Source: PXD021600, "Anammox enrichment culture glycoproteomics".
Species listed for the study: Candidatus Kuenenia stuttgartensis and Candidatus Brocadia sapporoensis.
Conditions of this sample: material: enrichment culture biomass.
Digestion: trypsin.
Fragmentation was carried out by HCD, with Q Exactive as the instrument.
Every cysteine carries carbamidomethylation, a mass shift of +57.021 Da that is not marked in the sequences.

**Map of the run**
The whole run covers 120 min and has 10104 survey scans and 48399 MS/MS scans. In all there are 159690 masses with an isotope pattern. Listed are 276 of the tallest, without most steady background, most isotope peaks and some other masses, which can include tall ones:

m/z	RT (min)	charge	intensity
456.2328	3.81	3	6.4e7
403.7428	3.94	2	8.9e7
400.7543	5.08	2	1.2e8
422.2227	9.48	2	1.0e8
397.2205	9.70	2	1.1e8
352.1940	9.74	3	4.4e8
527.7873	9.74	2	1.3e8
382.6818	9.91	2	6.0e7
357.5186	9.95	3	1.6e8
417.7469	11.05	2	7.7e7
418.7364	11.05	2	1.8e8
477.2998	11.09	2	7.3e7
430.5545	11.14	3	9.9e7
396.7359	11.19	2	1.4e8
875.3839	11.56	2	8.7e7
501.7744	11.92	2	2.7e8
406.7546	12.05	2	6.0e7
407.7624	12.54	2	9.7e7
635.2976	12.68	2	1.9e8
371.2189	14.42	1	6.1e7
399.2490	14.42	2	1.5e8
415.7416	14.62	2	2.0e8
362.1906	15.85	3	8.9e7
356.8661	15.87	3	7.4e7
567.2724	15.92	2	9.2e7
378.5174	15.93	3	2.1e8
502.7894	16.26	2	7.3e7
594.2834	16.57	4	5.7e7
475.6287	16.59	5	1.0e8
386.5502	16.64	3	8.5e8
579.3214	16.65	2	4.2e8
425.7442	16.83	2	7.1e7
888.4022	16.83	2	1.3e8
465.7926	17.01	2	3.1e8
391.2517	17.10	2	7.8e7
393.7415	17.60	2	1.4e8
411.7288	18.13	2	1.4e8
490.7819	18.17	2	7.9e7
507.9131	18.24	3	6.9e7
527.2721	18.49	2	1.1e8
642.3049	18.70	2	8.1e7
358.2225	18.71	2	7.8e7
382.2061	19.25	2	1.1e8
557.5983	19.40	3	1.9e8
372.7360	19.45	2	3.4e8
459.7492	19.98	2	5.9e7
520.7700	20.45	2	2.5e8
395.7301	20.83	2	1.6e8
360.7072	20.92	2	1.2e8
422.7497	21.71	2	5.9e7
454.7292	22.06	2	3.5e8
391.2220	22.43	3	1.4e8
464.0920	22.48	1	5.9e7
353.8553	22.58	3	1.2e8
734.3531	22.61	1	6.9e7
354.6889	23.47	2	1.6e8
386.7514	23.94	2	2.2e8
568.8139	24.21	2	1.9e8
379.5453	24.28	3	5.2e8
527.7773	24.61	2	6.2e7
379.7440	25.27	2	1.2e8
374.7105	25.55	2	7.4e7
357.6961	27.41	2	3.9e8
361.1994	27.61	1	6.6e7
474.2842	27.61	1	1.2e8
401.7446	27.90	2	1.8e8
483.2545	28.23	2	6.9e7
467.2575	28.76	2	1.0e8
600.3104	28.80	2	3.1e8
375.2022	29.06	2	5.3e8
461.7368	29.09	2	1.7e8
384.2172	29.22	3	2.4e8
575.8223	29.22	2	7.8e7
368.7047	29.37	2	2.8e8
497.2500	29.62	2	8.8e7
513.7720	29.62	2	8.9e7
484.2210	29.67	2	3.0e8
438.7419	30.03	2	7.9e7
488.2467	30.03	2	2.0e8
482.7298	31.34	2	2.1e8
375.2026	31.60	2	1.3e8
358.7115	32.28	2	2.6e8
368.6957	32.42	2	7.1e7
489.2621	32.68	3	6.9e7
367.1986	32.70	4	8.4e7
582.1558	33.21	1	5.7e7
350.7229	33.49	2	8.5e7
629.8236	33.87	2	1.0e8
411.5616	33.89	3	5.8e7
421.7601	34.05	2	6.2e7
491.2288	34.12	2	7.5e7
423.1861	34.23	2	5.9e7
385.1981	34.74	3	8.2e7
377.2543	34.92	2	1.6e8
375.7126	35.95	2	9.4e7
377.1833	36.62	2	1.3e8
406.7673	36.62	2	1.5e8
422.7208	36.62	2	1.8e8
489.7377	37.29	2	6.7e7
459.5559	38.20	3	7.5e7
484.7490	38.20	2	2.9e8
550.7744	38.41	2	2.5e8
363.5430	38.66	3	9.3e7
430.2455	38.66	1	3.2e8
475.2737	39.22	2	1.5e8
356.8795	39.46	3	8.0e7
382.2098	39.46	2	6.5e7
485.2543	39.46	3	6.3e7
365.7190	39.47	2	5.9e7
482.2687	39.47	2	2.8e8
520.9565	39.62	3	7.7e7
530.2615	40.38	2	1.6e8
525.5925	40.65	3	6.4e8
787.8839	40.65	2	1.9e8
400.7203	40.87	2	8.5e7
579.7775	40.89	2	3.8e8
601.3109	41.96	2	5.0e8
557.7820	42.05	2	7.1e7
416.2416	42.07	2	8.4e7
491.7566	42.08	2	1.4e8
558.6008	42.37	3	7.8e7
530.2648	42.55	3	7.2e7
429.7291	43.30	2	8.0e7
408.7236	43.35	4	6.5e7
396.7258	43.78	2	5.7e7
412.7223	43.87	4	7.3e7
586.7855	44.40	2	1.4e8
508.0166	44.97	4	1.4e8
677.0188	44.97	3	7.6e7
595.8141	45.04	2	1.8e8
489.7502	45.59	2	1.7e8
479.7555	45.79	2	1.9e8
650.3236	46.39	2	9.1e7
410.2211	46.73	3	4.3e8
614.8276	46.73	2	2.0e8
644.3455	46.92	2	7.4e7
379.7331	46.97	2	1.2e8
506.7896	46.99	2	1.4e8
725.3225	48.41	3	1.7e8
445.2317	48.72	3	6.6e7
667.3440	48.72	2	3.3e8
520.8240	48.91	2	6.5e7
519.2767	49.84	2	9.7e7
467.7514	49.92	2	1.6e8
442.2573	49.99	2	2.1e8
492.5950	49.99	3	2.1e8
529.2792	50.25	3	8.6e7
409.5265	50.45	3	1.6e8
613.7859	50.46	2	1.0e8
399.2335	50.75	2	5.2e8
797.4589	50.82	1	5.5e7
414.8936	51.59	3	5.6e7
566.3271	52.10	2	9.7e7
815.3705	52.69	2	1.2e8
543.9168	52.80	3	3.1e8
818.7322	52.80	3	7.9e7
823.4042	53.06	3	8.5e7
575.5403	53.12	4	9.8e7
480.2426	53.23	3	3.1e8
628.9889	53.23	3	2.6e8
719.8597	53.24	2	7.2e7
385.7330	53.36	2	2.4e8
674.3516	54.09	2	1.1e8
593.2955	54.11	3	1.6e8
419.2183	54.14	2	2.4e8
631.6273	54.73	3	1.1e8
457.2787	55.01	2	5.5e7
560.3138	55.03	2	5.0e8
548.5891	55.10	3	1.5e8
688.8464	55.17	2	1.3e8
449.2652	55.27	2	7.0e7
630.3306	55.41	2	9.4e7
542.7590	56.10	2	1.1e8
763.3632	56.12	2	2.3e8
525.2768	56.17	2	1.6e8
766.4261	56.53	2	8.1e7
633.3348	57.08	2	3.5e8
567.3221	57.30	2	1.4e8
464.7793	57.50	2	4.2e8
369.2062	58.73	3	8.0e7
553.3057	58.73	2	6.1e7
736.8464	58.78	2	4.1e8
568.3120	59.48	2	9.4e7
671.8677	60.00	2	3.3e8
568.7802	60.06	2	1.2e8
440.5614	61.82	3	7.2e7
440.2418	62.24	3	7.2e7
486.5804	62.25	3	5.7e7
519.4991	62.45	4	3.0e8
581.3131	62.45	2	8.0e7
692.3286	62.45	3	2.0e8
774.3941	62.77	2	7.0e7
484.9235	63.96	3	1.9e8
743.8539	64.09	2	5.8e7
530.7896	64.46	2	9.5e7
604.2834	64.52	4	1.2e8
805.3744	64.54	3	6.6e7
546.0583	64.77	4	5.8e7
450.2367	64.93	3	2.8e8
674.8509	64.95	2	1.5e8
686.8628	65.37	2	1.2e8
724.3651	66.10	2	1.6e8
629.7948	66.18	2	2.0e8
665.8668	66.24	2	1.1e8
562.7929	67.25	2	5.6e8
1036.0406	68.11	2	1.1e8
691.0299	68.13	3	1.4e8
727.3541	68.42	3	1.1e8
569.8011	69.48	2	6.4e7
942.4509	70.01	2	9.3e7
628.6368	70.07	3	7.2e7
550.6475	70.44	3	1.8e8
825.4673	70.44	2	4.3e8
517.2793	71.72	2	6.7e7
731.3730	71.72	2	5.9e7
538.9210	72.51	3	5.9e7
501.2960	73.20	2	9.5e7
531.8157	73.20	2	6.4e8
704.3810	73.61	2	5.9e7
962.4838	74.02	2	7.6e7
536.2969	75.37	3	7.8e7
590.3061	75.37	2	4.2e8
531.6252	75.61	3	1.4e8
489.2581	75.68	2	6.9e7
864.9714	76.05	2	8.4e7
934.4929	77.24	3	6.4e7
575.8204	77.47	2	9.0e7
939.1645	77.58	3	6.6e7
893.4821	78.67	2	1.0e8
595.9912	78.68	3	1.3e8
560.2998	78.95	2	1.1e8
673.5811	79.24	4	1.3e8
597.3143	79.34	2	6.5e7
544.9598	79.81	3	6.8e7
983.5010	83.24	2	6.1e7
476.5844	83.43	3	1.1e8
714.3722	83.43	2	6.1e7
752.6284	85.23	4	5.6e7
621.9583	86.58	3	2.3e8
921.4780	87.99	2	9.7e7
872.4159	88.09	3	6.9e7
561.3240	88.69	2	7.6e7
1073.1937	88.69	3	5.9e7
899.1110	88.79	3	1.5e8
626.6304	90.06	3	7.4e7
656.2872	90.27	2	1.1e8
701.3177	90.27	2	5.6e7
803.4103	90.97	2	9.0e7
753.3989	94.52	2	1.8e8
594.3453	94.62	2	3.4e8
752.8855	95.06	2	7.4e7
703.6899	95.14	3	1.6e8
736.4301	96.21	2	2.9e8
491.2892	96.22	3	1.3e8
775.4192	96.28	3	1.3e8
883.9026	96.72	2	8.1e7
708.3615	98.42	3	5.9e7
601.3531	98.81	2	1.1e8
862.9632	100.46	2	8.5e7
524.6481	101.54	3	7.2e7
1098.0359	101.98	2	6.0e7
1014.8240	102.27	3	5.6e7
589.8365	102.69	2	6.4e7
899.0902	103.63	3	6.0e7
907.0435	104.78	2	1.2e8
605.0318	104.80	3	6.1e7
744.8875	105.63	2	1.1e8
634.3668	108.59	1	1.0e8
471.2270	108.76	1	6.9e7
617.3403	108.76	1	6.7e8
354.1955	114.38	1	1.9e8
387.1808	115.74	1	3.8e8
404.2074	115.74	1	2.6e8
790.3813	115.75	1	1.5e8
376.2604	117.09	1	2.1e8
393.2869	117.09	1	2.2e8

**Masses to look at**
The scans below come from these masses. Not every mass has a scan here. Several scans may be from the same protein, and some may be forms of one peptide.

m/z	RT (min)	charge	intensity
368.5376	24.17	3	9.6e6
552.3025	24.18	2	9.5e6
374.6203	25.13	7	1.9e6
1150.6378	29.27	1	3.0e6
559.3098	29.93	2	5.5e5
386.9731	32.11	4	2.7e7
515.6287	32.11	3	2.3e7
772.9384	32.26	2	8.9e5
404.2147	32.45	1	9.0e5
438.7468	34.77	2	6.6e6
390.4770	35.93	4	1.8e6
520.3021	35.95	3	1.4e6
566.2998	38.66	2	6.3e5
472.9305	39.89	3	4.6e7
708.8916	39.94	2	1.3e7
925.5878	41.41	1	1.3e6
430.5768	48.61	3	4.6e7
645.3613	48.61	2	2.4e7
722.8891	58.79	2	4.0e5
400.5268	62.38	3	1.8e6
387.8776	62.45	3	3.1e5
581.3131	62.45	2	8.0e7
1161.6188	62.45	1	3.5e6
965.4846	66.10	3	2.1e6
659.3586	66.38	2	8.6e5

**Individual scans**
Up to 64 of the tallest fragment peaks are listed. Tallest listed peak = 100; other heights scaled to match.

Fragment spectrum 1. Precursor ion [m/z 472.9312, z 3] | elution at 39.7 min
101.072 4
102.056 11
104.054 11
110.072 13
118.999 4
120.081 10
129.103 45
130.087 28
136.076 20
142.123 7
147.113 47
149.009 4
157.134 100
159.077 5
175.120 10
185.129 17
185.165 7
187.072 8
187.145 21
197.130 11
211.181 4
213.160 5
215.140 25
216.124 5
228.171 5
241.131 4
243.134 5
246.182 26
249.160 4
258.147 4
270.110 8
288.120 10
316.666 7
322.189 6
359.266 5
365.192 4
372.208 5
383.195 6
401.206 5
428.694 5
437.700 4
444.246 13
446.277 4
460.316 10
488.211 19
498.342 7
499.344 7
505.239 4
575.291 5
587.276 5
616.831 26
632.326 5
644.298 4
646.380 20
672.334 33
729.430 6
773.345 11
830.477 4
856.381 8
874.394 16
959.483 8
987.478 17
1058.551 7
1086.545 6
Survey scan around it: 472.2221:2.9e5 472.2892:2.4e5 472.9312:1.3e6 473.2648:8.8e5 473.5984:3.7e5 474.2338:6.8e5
Proposed sequence: AITRDDVGETLVK
Estimated confidence: 0.99
From: Nitrite oxidoreductase subunit A (narG, Q1PZD8, Kuenenia stuttgartiensis)
Peak annotations:
102.056 immonium E
129.103 y1-H2O
130.087 y1-NH3
147.113 y1
157.134 a2
185.129 b2
228.171 y2-H2O
246.182 y2
270.110 GET-H2O internal
288.120 GET internal
359.266 y3
401.206 GETL internal
460.316 y4
488.211 TRDD internal
616.831 y11++
646.380 y6
672.334 b6

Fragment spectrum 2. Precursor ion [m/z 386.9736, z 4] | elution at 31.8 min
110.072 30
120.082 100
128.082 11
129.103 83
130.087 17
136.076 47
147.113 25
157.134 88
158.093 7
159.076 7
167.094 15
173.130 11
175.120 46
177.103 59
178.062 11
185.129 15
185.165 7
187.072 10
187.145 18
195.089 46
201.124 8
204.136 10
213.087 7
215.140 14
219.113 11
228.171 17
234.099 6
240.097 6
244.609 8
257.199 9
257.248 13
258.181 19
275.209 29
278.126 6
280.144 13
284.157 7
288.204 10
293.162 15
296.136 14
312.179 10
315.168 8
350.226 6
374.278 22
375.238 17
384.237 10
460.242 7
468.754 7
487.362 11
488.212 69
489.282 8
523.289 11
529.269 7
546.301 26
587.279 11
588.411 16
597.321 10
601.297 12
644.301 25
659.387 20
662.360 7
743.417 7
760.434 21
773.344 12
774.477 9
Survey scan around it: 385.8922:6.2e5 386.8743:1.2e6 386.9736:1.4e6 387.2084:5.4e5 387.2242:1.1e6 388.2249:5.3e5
Against scan 1, the neutral mass is about 128.09 Da heavier. Recurring here: that scan's b2 and y1. Moved by the same mass: scan 1's y2 to 374.278 (y3 here), y3 to 487.362 (y4 here), y4 to 588.411 (y5 here), y6 to 774.477 (y7 here).
Proposed sequence: AITRDDVGETLVKK
Estimated confidence: 0.99
From: Nitrite oxidoreductase subunit A (narG, Q1PZD8, Kuenenia stuttgartiensis)
Peak annotations:
129.103 y1-H2O
130.087 y1-NH3
147.113 y1
157.134 a2
185.129 b2
257.199 y2-H2O
258.181 a3
275.209 y2
350.226 y6-H2O++
374.278 y3
487.362 y4
488.212 TRDD internal
588.411 y5
774.477 y7

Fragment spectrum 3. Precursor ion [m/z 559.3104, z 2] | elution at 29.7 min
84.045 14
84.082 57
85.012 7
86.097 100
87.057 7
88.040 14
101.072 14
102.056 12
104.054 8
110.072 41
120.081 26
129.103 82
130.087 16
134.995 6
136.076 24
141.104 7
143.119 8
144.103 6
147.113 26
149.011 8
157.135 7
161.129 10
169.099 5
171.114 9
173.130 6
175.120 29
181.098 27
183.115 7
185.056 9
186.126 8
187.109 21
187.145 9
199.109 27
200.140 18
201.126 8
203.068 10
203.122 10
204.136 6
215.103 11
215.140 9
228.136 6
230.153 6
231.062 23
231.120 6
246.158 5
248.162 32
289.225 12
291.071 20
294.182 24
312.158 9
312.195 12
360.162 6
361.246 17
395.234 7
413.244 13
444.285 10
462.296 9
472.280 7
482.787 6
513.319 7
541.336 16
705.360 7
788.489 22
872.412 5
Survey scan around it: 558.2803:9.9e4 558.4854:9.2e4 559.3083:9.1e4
Proposed sequence: DDVGETLVK[+14.0157]K
Estimated confidence: 0.35
From: Nitrite oxidoreductase subunit A (narG, Q1PZD8, Kuenenia stuttgartiensis), if the peptide is right
Peak annotations:
84.045 immonium E-H2O
84.082 immonium K-NH3
86.097 immonium L/I
88.040 a1
102.056 immonium E
129.103 y1-H2O
130.087 y1-NH3
147.113 y1
203.068 a2
231.062 b2
289.225 y2
444.285 y8++
788.489 y7

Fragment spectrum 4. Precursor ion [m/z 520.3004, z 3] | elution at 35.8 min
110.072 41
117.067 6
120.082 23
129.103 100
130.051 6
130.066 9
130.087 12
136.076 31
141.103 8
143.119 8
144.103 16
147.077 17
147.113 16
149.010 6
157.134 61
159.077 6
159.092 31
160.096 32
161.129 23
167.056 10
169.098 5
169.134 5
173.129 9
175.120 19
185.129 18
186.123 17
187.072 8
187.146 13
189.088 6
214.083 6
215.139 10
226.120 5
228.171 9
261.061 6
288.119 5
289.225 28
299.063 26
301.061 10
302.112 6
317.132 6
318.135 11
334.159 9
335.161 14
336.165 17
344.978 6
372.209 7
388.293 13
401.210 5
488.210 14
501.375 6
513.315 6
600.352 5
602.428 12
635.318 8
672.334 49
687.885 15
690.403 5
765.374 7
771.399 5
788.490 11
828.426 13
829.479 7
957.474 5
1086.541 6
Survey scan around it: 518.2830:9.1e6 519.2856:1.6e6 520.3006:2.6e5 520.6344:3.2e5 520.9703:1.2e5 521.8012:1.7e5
Relative to scan 2, this peptide measures about 14.01 Da heavier. Shared peaks include scan 2's b2 and y1. Moved by the same mass: scan 2's y2 to 289.225, y3 to 388.293, y4 to 501.375, y5 to 602.428, y7 to 788.490.
Proposed sequence: AITRDDVGETLVK[+14.0157]K
Estimated confidence: 0.90
From: Nitrite oxidoreductase subunit A (narG, Q1PZD8, Kuenenia stuttgartiensis)
Peak annotations:
129.103 y1-H2O
130.087 y1-NH3
147.113 y1
157.134 a2
185.129 b2
288.119 GET internal
289.225 y2
388.293 y3
488.210 TRDD internal
501.375 y4
602.428 y5
672.334 b6
687.885 y12++
771.399 b7
788.490 y7
828.426 b8
957.474 b9

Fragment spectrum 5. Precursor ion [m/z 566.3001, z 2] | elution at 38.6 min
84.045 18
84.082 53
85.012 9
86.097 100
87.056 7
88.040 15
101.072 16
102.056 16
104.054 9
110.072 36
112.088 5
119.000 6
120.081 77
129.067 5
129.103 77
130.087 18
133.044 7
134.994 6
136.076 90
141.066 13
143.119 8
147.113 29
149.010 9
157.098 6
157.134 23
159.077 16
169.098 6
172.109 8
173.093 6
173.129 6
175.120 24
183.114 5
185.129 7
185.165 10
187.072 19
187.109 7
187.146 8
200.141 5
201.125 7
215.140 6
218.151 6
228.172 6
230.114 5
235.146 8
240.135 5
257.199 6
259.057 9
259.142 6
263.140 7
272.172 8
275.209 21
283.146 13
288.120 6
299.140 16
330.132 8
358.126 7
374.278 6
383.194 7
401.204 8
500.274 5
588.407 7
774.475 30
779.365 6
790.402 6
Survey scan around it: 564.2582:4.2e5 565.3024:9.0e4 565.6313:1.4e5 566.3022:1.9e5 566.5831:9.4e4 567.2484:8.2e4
Compared with scan 2, this peptide measures about 413.28 Da lighter. Shared peaks include that scan's y1, y2, y3, y5 and y7.
Proposed sequence: [+27.9949]-DDVGETLVKK
Estimated confidence: 0.75
From: Nitrite oxidoreductase subunit A (narG, Q1PZD8, Kuenenia stuttgartiensis), if the peptide is right
Peak annotations:
84.045 immonium E-H2O
84.082 immonium K-NH3
86.097 immonium L/I
88.040 immonium D
102.056 immonium E
129.103 y1-H2O
130.087 y1-NH3
147.113 y1
257.199 y2-H2O
259.057 b2
275.209 y2
288.120 GET internal
330.132 a3
358.126 b3
374.278 y3
401.204 GETL internal
588.407 y5
774.475 y7

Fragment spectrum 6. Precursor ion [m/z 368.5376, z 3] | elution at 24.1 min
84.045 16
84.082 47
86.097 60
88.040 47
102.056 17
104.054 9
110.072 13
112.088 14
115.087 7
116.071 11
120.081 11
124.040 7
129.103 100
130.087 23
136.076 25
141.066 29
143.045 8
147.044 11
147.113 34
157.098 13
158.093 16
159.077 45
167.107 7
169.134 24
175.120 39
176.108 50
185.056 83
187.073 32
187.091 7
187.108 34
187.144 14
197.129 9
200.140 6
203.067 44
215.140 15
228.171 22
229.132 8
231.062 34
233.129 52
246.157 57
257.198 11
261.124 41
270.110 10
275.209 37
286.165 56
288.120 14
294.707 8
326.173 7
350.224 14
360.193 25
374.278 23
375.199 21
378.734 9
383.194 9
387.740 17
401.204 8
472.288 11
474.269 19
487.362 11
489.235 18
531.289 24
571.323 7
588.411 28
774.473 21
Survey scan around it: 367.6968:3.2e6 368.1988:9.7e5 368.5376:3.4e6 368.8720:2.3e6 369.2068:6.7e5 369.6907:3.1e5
Against scan 2, the neutral mass is about 441.27 Da lighter. Recurring here: scan 2's y1, y2, y3, y4, y5 and y7.
Proposed sequence: DDVGETLVKK
Estimated confidence: 0.99
From: Nitrite oxidoreductase subunit A (narG, Q1PZD8, Kuenenia stuttgartiensis)
Peak annotations:
84.045 immonium E-H2O
84.082 immonium K-NH3
86.097 immonium L/I
88.040 a1
102.056 immonium E
129.103 y1-H2O
130.087 y1-NH3
147.113 y1
203.067 a2
231.062 b2
257.198 y2-H2O
270.110 GET-H2O internal
275.209 y2
288.120 GET internal
294.707 y5++
350.224 y6-H2O++
374.278 y3
378.734 y7-H2O++
387.740 y7++
401.204 GETL internal
487.362 y4
588.411 y5
774.473 y7

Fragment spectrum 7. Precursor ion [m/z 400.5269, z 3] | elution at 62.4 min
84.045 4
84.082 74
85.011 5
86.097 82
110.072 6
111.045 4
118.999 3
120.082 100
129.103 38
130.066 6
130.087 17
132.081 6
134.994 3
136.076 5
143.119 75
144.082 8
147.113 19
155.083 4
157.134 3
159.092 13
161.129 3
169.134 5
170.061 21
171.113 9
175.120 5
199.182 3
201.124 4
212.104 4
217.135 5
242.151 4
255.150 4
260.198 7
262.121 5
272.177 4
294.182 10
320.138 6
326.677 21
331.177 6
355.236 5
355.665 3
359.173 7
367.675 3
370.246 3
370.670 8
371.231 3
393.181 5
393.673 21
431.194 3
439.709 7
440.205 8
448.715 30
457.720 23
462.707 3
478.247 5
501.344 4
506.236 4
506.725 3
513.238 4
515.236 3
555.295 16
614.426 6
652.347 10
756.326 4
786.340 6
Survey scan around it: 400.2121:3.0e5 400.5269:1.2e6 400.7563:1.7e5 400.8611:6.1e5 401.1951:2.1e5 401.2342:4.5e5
Proposed sequence: unassigned

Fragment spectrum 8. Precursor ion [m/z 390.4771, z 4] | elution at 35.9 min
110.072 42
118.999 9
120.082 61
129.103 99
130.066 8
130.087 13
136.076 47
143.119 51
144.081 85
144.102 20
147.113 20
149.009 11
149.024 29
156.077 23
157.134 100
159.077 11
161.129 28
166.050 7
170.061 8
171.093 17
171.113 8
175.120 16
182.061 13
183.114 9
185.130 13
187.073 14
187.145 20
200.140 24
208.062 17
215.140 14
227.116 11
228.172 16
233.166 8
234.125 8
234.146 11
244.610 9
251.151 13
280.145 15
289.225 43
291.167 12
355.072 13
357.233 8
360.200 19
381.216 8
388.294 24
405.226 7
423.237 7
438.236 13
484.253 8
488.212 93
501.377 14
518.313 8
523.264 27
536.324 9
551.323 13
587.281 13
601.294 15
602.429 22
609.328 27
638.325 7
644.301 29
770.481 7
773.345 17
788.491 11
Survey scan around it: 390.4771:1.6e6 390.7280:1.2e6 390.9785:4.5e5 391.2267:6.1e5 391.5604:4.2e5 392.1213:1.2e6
The same neutral mass as scan 4, at another charge and at about the same time. Recurring here: that scan's b2, y1, y2, y3, y4, y5 and y7.
Proposed sequence: AITRDDVGETLVK[+14.0157]K
Estimated confidence: 0.80
Runners-up: AITRDDVGETLVKK[+14.0157] (prob. 0.10)
From: Nitrite oxidoreductase subunit A (narG, Q1PZD8, Kuenenia stuttgartiensis)
Peak annotations (top candidate):
129.103 y1-H2O
130.087 y1-NH3
147.113 y1
157.134 a2
185.130 b2
289.225 y2
357.233 y6-H2O++
388.294 y3
501.377 y4
602.429 y5
770.481 y7-H2O
788.491 y7

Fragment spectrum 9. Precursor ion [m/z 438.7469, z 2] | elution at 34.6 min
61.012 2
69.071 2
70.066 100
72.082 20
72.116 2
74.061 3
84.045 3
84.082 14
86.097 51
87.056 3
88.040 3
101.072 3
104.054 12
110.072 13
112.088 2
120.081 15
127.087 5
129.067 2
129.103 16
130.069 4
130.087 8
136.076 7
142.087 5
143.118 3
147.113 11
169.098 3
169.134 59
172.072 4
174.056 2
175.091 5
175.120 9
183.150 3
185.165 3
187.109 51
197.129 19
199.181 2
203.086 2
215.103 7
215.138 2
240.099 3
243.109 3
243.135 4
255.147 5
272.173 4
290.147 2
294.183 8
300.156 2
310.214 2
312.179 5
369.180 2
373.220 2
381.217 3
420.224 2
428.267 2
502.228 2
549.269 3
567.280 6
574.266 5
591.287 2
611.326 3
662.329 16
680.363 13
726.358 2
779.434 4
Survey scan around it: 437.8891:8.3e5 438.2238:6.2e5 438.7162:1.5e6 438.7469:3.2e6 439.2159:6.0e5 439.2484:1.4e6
Proposed sequence: PVLEGSFK
Estimated confidence: 0.99
From: Nitrite oxidoreductase subunit A (narG, Q1PZD8, Kuenenia stuttgartiensis)
Peak annotations:
70.066 immonium P
72.082 immonium V
84.045 immonium E-H2O
84.082 immonium K-NH3
86.097 immonium L/I
120.081 immonium F
129.103 y1-H2O
130.087 y1-NH3
147.113 y1
169.134 a2
197.129 b2
215.138 LE-CO internal
243.135 LE internal
294.183 y2
300.156 LEG internal
310.214 b3
381.217 y3
420.224 y4-H2O
549.269 y5-H2O
567.280 y5
680.363 y6
779.434 y7

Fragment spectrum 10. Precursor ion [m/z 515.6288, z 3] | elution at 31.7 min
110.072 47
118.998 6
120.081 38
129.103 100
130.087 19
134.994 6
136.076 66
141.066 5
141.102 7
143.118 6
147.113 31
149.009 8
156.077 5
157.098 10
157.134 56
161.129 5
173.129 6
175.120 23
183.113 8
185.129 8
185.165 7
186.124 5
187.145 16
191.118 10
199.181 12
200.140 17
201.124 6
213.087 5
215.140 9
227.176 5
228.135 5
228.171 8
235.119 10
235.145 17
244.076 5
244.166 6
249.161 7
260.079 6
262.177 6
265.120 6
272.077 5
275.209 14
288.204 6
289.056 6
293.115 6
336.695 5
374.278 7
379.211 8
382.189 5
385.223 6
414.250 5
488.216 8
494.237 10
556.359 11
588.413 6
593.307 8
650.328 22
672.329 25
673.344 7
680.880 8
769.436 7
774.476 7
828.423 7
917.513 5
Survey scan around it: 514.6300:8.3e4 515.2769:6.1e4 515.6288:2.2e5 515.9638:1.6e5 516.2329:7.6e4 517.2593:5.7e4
The same neutral mass as scan 2, in a different charge state and at about the same time. Shared peaks include that scan's b2, y1, y2, y3, y5 and y7.
Proposed sequence: AITRDDVGETLVKK
Estimated confidence: 0.99
From: Nitrite oxidoreductase subunit A (narG, Q1PZD8, Kuenenia stuttgartiensis)
Peak annotations:
129.103 y1-H2O
130.087 y1-NH3
147.113 y1
157.134 a2
185.129 b2
275.209 y2
374.278 y3
488.216 TRDD internal
588.413 y5
672.329 b6
680.880 y12++
774.476 y7
828.423 b8

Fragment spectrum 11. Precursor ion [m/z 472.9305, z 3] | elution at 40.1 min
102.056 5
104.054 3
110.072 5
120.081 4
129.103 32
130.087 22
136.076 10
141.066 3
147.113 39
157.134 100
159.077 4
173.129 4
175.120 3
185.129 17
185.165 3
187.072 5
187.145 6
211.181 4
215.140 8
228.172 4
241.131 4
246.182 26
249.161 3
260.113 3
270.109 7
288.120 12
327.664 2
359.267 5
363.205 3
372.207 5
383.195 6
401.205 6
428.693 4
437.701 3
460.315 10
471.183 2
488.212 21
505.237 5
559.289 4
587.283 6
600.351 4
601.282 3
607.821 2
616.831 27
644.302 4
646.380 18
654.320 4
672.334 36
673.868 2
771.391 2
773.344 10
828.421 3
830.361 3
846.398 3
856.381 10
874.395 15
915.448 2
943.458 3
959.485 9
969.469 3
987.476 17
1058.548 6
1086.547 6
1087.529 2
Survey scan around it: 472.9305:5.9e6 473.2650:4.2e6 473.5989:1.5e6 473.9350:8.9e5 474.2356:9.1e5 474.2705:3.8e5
Same precursor as scan 1 and at about the same time. The peaks in common include that scan's b2, b6, y1, y2, y3, y4, y6 and y11++.
Proposed sequence: AITRDDVGETLVK
Estimated confidence: 0.99
From: Nitrite oxidoreductase subunit A (narG, Q1PZD8, Kuenenia stuttgartiensis)
Peak annotations:
102.056 immonium E
129.103 y1-H2O
130.087 y1-NH3
147.113 y1
157.134 a2
159.077 GE-CO internal
185.129 b2
187.072 GE internal
187.145 IT-CO internal
215.140 IT internal
228.172 y2-H2O
246.182 y2
270.109 GET-H2O internal
288.120 GET internal
327.664 b6-H2O++
359.267 y3
401.205 GETL internal
460.315 y4
488.212 TRDD internal
607.821 y11-H2O++
616.831 y11++
646.380 y6
654.320 b6-H2O
672.334 b6
828.421 b8

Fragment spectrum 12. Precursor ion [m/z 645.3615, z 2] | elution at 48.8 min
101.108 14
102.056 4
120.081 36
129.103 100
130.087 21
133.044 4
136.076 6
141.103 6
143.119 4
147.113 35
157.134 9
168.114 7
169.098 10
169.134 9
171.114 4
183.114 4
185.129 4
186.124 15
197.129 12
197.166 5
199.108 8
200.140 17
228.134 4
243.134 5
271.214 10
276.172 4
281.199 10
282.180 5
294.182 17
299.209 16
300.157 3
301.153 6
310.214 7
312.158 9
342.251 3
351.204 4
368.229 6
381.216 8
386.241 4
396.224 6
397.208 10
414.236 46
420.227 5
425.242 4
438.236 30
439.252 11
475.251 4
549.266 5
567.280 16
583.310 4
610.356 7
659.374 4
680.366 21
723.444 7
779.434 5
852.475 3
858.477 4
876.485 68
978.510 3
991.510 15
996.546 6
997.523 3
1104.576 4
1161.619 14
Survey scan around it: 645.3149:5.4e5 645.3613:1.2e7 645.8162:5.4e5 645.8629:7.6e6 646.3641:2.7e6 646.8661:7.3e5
Relative to scan 9, the neutral mass is about 413.23 Da heavier. Recurring here: scan 9's y1, y2, y3, y5, y6 and y7. Shifted by that mass: scan 9's b2 to 610.356 (b6 here), b3 to 723.444 (b7 here).
Proposed sequence: KGIDPVLEGSFK
Estimated confidence: 0.99
From: Nitrite oxidoreductase subunit A (narG, Q1PZD8, Kuenenia stuttgartiensis)
Peak annotations:
101.108 a1
102.056 immonium E
120.081 immonium F
129.103 y1-H2O
130.087 y1-NH3
143.119 GI-CO internal
147.113 y1
168.114 b2-H2O
169.098 b2-NH3
169.134 PV-CO internal
171.114 GI internal
186.124 b2
197.129 PV internal
243.134 LE internal
271.214 a3
276.172 y2-H2O
281.199 b3-H2O
282.180 b3-NH3
294.182 y2
299.209 b3
300.157 LEG internal
310.214 PVL internal
312.158 DPV internal
381.216 y3
386.241 a4
396.224 b4-H2O
397.208 b4-NH3
414.236 b4
420.227 y4-H2O
425.242 IDPV internal
438.236 y4
549.266 y5-H2O
567.280 y5
583.310 PVLEGS internal
610.356 b6
680.366 y6
723.444 b7
779.434 y7
858.477 y8-H2O
876.485 y8
991.510 y9
996.546 b10
1161.619 y11

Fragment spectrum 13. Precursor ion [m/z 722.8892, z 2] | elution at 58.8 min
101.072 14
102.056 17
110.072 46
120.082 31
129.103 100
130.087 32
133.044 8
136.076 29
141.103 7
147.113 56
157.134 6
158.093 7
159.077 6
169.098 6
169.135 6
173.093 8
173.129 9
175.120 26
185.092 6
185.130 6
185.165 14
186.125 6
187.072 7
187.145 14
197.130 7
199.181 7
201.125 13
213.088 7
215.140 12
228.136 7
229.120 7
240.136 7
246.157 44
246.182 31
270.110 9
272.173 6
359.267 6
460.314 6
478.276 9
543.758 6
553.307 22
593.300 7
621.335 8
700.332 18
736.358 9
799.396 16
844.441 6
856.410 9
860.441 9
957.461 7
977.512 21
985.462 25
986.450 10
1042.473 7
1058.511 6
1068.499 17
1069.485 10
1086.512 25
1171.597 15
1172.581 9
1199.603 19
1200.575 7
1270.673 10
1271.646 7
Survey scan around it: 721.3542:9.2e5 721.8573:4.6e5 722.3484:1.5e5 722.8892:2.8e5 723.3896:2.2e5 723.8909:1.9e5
Proposed sequence: AIT[+27.9949]RDDVGETLVK
Estimated confidence: 0.45
Runners-up: [+27.9949]-AITRDDVGETLVK (prob. 0.20)
From: Nitrite oxidoreductase subunit A (narG, Q1PZD8, Kuenenia stuttgartiensis), if the peptide is right
Peak annotations (top candidate):
102.056 immonium E
129.103 y1-H2O
130.087 y1-NH3
147.113 y1
157.134 a2
185.130 b2
246.182 y2
359.267 y3
460.314 y4
543.758 b10++
700.332 b6
799.396 b7
856.410 b8
985.462 b9
1058.511 a10
1068.499 b10-H2O
1069.485 b10-NH3
1086.512 b10
1171.597 a11
1199.603 b11

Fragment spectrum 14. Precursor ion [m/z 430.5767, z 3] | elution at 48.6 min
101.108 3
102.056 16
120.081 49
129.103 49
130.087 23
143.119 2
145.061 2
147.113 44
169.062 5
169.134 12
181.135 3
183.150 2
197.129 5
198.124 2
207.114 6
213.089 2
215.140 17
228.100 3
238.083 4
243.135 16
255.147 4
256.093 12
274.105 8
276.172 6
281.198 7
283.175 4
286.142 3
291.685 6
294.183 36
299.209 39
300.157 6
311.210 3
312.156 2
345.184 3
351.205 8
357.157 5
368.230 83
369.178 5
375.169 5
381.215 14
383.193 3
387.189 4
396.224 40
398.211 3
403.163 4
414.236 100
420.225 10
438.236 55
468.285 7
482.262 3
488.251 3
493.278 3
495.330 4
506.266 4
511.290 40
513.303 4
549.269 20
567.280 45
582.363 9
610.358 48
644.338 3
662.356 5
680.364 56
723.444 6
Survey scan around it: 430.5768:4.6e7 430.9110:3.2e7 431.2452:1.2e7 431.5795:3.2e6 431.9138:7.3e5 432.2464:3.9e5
Same neutral mass as scan 12, in a different charge state and at about the same time. The peaks in common include that scan's b6, b7, y1, y2, y3, y4, y5 and y6.
Proposed sequence: KGIDPVLEGSFK
Estimated confidence: 0.99
From: Nitrite oxidoreductase subunit A (narG, Q1PZD8, Kuenenia stuttgartiensis)
Peak annotations:
101.108 a1
102.056 immonium E
120.081 immonium F
129.103 y1-H2O
130.087 y1-NH3
145.061 GS internal
147.113 y1
169.134 PV-CO internal
197.129 PV internal
213.089 DP internal
215.140 LE-CO internal
243.135 LE internal
256.093 EGS-H2O internal
274.105 EGS internal
276.172 y2-H2O
281.198 b3-H2O
286.142 GID internal
294.183 y2
299.209 b3
300.157 LEG internal
312.156 DPV internal
381.215 y3
383.193 GIDP internal
387.189 LEGS internal
396.224 b4-H2O
414.236 b4
420.225 y4-H2O
438.236 y4
493.278 b5-H2O
511.290 b5
549.269 y5-H2O
567.280 y5
582.363 a6
610.358 b6
662.356 y6-H2O
680.364 y6
723.444 b7

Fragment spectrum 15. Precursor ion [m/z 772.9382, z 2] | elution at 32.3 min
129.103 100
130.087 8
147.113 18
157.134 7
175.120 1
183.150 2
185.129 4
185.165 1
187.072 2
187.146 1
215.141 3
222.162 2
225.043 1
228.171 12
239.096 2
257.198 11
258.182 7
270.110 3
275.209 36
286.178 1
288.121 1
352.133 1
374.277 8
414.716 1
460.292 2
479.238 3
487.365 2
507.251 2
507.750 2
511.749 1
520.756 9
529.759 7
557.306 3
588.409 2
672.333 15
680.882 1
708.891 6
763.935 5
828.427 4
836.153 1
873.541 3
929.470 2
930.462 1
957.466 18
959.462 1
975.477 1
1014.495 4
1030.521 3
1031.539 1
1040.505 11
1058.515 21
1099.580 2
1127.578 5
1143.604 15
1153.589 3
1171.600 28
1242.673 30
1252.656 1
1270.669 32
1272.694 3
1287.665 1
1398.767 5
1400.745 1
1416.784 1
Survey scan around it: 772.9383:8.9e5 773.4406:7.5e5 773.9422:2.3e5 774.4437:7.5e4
The same neutral mass as scan 10, at another charge. The peaks in common include scan 10's b2, b6, b8, y1, y2, y3, y5 and y12++.
Proposed sequence: AITRDDVGETLVKK
Estimated confidence: 0.99
From: Nitrite oxidoreductase subunit A (narG, Q1PZD8, Kuenenia stuttgartiensis)
Peak annotations:
129.103 y1-H2O
130.087 y1-NH3
147.113 y1
157.134 a2
185.129 b2
187.072 GE internal
187.146 IT-CO internal
215.141 IT internal
228.171 VK internal
257.198 y2-H2O
258.182 a3
270.110 GET-H2O internal
275.209 y2
286.178 b3
288.121 GET internal
374.277 y3
414.716 b8++
479.238 b9++
487.365 y4
520.756 b10-H2O++
529.759 b10++
557.306 b5
588.409 y5
672.333 b6
680.882 y12++
763.935 precursor-H2O++
828.427 b8
873.541 y8
929.470 a9
957.466 b9
1030.521 a10
1040.505 b10-H2O
1058.515 b10
1143.604 a11
1153.589 b11-H2O
1171.600 b11
1242.673 y11-NH3
1252.656 b12-H2O
1270.669 b12
1398.767 b13

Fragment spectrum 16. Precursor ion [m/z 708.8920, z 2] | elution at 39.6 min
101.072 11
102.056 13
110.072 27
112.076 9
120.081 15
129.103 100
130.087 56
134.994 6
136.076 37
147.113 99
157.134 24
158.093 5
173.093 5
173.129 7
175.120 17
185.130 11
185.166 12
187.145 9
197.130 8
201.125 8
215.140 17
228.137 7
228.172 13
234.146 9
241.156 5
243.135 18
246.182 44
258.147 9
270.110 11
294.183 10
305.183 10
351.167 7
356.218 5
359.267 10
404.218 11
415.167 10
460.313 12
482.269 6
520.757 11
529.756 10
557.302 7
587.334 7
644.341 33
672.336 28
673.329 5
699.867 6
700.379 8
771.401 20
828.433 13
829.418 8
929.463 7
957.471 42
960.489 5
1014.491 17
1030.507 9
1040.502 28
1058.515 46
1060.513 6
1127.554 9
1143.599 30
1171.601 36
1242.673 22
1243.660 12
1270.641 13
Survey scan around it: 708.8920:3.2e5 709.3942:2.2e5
The same neutral mass as scan 11, in a different charge state and at about the same time. Shared peaks include that scan's b2, b6, b8, y1, y2, y3 and y4.
Proposed sequence: AITRDDVGETLVK
Estimated confidence: 0.99
From: Nitrite oxidoreductase subunit A (narG, Q1PZD8, Kuenenia stuttgartiensis)
Peak annotations:
102.056 immonium E
129.103 y1-H2O
130.087 y1-NH3
147.113 y1
157.134 a2
185.130 b2
187.145 IT-CO internal
197.130 IT-H2O internal
215.140 IT internal
228.172 y2-H2O
246.182 y2
359.267 y3
460.313 y4
520.757 b10-H2O++
529.756 b10++
557.302 b5
644.341 a6
672.336 b6
700.379 precursor-NH3++
771.401 b7
828.433 b8
957.471 b9
1040.502 b10-H2O
1058.515 b10
1143.599 a11
1171.601 b11

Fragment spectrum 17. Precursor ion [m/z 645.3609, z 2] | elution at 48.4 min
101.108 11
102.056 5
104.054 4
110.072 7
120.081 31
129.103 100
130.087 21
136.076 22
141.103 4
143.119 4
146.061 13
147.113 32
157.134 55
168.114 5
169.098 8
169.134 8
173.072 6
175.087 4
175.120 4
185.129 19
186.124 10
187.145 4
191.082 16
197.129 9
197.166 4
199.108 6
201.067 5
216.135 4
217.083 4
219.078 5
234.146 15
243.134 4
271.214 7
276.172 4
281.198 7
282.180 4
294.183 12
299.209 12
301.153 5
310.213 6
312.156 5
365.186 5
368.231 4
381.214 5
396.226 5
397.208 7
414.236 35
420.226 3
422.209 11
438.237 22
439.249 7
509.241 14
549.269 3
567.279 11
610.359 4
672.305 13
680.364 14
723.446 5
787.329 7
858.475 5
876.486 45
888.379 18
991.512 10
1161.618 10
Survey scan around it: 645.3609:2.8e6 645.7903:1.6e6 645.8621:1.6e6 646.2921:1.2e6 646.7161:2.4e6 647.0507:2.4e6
Same neutral mass as scan 14, at another charge and at about the same time. The peaks in common include scan 14's b6, b7, y1, y2, y3, y4, y5 and y6.
Proposed sequence: KGIDPVLEGSFK
Estimated confidence: 0.99
From: Nitrite oxidoreductase subunit A (narG, Q1PZD8, Kuenenia stuttgartiensis)
Peak annotations:
101.108 a1
102.056 immonium E
120.081 immonium F
129.103 y1-H2O
130.087 y1-NH3
147.113 y1
168.114 b2-H2O
169.098 b2-NH3
169.134 PV-CO internal
186.124 b2
197.129 PV internal
243.134 LE internal
271.214 a3
276.172 y2-H2O
281.198 b3-H2O
282.180 b3-NH3
294.183 y2
299.209 b3
310.213 PVL internal
312.156 DPV internal
381.214 y3
396.226 b4-H2O
397.208 b4-NH3
414.236 b4
420.226 y4-H2O
438.237 y4
549.269 y5-H2O
567.279 y5
610.359 b6
680.364 y6
723.446 b7
858.475 y8-H2O
876.486 y8
991.512 y9
1161.618 y11

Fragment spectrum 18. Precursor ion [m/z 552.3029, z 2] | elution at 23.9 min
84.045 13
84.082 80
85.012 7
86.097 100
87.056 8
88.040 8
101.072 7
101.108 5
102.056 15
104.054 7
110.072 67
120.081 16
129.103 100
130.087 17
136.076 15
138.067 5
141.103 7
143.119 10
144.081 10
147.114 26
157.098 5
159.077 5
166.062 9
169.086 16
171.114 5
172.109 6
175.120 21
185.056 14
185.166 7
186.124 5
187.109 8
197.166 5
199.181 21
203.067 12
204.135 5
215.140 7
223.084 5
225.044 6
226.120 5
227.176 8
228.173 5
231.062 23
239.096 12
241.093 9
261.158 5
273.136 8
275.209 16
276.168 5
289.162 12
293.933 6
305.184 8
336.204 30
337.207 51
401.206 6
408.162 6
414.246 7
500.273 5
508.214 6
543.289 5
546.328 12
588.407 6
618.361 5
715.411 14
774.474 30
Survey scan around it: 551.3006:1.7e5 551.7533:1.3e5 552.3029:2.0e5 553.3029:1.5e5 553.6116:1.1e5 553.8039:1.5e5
Same neutral mass as scan 6, at another charge and at about the same time. The peaks in common include that scan's b2, y1, y2, y5 and y7.
Proposed sequence: DDVGETLVKK
Estimated confidence: 0.99
From: Nitrite oxidoreductase subunit A (narG, Q1PZD8, Kuenenia stuttgartiensis)
Peak annotations:
84.045 immonium E-H2O
84.082 immonium K-NH3
86.097 immonium L/I
88.040 a1
101.108 immonium K
102.056 immonium E
129.103 y1-H2O
130.087 y1-NH3
147.114 y1
203.067 a2
231.062 b2
275.209 y2
401.206 GETL internal
543.289 precursor-H2O++
588.407 y5
774.474 y7

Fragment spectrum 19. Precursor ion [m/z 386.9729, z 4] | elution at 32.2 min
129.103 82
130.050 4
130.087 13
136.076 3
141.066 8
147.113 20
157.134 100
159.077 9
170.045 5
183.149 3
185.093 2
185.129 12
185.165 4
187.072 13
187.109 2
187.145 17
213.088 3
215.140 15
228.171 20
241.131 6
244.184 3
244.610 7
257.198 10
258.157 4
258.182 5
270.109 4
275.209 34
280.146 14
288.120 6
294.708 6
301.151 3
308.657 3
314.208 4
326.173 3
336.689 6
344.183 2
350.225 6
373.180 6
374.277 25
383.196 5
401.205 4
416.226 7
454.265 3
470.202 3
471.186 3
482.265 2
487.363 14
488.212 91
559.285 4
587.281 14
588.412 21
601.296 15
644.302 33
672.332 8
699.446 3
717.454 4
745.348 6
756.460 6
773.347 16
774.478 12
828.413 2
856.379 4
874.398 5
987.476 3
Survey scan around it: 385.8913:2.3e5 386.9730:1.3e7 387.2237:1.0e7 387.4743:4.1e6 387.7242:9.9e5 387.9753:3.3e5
Same neutral mass as scan 15, at another charge and at about the same time. The peaks in common include scan 15's b2, b6, y1, y2, y3, y4 and y5.
Proposed sequence: AITRDDVGETLVKK
Estimated confidence: 0.99
From: Nitrite oxidoreductase subunit A (narG, Q1PZD8, Kuenenia stuttgartiensis)
Peak annotations:
129.103 y1-H2O
130.087 y1-NH3
147.113 y1
157.134 a2
185.129 b2
244.184 y4++
257.198 y2-H2O
258.182 a3
270.109 GET-H2O internal
275.209 y2
288.120 GET internal
294.708 y5++
314.208 TLV internal
326.173 ETL-H2O internal
344.183 ETL internal
350.225 y6-H2O++
374.277 y3
401.205 GETL internal
487.363 y4
488.212 TRDD internal
588.412 y5
672.332 b6
699.446 y6-H2O
717.454 y6
756.460 y7-H2O
774.478 y7

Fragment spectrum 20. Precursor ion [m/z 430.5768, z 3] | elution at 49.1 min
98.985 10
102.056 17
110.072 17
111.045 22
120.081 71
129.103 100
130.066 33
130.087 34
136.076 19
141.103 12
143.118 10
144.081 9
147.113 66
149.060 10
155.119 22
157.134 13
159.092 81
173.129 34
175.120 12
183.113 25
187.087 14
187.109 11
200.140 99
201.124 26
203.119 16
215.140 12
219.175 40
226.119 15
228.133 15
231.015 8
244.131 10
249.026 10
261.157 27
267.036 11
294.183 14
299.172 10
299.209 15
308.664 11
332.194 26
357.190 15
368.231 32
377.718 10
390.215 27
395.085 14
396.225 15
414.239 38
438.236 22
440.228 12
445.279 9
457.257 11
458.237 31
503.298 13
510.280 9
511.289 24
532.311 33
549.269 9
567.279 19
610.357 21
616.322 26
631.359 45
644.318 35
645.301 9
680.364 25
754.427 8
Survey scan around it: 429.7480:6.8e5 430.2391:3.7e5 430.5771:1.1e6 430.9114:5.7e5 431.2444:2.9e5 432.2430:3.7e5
Same neutral mass as scan 12, at another charge and at about the same time. Recurring here: scan 12's b3, b4, b6, y1, y2, y4, y5 and y6.
Proposed sequence: KGIDPVLEGSFK
Estimated confidence: 0.99
From: Nitrite oxidoreductase subunit A (narG, Q1PZD8, Kuenenia stuttgartiensis)
Peak annotations:
102.056 immonium E
120.081 immonium F
129.103 y1-H2O
130.087 y1-NH3
141.103 b3-H2O++
147.113 y1
294.183 y2
299.209 b3
396.225 b4-H2O
414.239 b4
438.236 y4
511.289 b5
549.269 y5-H2O
567.279 y5
610.357 b6
680.364 y6

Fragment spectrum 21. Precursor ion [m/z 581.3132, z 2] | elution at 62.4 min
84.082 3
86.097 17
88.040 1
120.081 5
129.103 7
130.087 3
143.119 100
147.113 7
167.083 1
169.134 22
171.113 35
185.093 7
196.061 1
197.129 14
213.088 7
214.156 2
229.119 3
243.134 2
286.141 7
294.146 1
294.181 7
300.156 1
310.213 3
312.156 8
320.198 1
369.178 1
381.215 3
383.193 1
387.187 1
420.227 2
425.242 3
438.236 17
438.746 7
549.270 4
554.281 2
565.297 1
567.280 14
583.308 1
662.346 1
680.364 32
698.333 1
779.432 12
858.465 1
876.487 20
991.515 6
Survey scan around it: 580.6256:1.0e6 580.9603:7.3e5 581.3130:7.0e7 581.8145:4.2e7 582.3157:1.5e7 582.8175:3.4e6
Against scan 17, this peptide measures about 128.10 Da lighter. The peaks in common include that scan's y1, y2, y3, y4, y5, y6, y8 and y9. Shifted by that mass: that scan's b3 to 171.113 (b2 here), b4 to 286.141 (b3 here).
Proposed sequence: GIDPVLEGSFK
Estimated confidence: 0.99
From: Nitrite oxidoreductase subunit A (narG, Q1PZD8, Kuenenia stuttgartiensis)
Peak annotations:
84.082 immonium K-NH3
86.097 immonium L/I
88.040 immonium D
120.081 immonium F
129.103 y1-H2O
130.087 y1-NH3
143.119 a2
147.113 y1
169.134 PV-CO internal
171.113 b2
185.093 DP-CO internal
197.129 PV internal
213.088 DP internal
229.119 ID internal
243.134 LE internal
286.141 b3
294.181 y2
300.156 LEG internal
310.213 PVL internal
312.156 DPV internal
381.215 y3
383.193 b4
387.187 LEGS internal
420.227 y4-H2O
425.242 IDPV internal
438.236 y4
438.746 y8++
549.270 y5-H2O
567.280 y5
583.308 PVLEGS internal
680.364 y6
779.432 y7
876.487 y8
991.515 y9

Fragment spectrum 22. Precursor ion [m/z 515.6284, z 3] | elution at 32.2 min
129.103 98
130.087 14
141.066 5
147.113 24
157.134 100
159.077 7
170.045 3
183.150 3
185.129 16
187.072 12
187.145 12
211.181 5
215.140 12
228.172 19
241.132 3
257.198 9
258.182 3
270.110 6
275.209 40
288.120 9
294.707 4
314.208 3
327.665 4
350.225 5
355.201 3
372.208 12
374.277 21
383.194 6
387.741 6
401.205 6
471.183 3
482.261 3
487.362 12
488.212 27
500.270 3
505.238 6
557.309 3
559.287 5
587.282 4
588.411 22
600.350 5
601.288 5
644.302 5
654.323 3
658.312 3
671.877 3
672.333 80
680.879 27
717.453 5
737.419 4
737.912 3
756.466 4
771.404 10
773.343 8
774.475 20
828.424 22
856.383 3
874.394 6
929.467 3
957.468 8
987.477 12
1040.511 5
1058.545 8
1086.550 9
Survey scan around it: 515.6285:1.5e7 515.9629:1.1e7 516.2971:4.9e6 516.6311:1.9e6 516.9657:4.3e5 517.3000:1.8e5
Same neutral mass as scan 19, in a different charge state and at about the same time. The peaks in common include that scan's y1, y2, y3, y4, y5, y5++, y6 and y7.
Proposed sequence: AITRDDVGETLVKK
Estimated confidence: 0.99
From: Nitrite oxidoreductase subunit A (narG, Q1PZD8, Kuenenia stuttgartiensis)
Peak annotations:
129.103 y1-H2O
130.087 y1-NH3
147.113 y1
157.134 a2
159.077 GE-CO internal
185.129 b2
187.072 GE internal
187.145 IT-CO internal
215.140 IT internal
228.172 VK internal
257.198 y2-H2O
258.182 a3
270.110 GET-H2O internal
275.209 y2
288.120 GET internal
294.707 y5++
314.208 TLV internal
327.665 b6-H2O++
350.225 y6-H2O++
374.277 y3
387.741 y7++
401.205 GETL internal
487.362 y4
488.212 TRDD internal
557.309 b5
588.411 y5
654.323 b6-H2O
671.877 y12-H2O++
672.333 b6
680.879 y12++
717.453 y6
737.419 y13++
756.466 y7-H2O
771.404 b7
774.475 y7
828.424 b8
929.467 a9
957.468 b9
1040.511 b10-H2O

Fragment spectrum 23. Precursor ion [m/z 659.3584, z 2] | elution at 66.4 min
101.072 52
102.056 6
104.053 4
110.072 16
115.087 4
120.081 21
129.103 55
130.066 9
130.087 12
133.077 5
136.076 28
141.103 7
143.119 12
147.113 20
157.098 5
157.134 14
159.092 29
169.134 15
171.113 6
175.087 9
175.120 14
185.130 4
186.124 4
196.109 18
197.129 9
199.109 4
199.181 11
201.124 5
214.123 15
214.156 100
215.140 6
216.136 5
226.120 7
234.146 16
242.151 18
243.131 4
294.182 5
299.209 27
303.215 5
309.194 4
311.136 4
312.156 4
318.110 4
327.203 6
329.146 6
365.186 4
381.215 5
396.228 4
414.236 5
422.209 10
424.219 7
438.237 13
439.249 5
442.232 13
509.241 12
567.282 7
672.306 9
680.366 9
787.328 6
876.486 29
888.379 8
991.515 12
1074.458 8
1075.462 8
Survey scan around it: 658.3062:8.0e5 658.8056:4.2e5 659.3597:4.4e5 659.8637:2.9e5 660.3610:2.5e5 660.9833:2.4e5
Against scan 20, the neutral mass is about 27.99 Da heavier. Recurring here: that scan's y1, y2, y4, y5 and y6. Shifted by that mass: that scan's b3 to 327.203, b4 to 442.232.
Proposed sequence: [+27.9949]-KGIDPVLEGSFK
Estimated confidence: 0.75
Runners-up: K[+27.9949]GIDPVLEGSFK (prob. 0.10)
From: Nitrite oxidoreductase subunit A (narG, Q1PZD8, Kuenenia stuttgartiensis)
Peak annotations (top candidate):
102.056 immonium E
120.081 immonium F
129.103 a1
130.087 y1-NH3
147.113 y1
157.098 b1
186.124 a2
196.109 b2-H2O
214.123 b2
294.182 y2
299.209 a3
309.194 b3-H2O
312.156 DPV internal
327.203 b3
381.215 y3
414.236 a4
424.219 b4-H2O
438.237 y4
442.232 b4
567.282 y5
680.366 y6
876.486 y8
991.515 y9

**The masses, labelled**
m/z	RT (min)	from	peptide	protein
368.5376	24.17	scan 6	DDVGETLVKK	narG
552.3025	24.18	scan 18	DDVGETLVKK	narG
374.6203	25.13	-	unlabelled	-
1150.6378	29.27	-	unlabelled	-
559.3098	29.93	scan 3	DDVGETLVK[+14.0157]K (only a guess)	narG, if the peptide is right
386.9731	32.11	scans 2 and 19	AITRDDVGETLVKK	narG
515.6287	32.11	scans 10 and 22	AITRDDVGETLVKK	narG
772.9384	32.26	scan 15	AITRDDVGETLVKK	narG
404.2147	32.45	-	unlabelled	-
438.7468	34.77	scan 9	PVLEGSFK	narG
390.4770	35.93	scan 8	AITRDDVGETLVK[+14.0157]K (site uncertain)	narG
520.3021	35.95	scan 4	AITRDDVGETLVK[+14.0157]K	narG
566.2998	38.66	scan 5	[+27.9949]-DDVGETLVKK (uncertain)	narG, if the peptide is right
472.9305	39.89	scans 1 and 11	AITRDDVGETLVK	narG
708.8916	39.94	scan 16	AITRDDVGETLVK	narG
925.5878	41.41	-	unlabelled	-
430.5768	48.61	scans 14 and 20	KGIDPVLEGSFK	narG
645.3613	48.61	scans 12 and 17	KGIDPVLEGSFK	narG
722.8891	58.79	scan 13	AIT[+27.9949]RDDVGETLVK (only a guess)	narG, if the peptide is right
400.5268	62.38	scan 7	unlabelled	-
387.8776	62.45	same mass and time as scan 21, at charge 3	GIDPVLEGSFK	narG
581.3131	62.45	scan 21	GIDPVLEGSFK	narG
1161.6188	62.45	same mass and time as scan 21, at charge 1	GIDPVLEGSFK	narG
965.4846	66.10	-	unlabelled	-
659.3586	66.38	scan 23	[+27.9949]-KGIDPVLEGSFK (site uncertain)	narG

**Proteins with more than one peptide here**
- Scans 1, 2, 4, 6, 8, 9, 10, 11, 12, 14, 15, 16, 17, 18, 19, 20, 21, 22 and 23: 6 peptides of Nitrite oxidoreductase subunit A (narG, Q1PZD8, Kuenenia stuttgartiensis). These scans cover residues 443-467 of its 1148 residues. Scans 3, 5 and 13 may belong here too.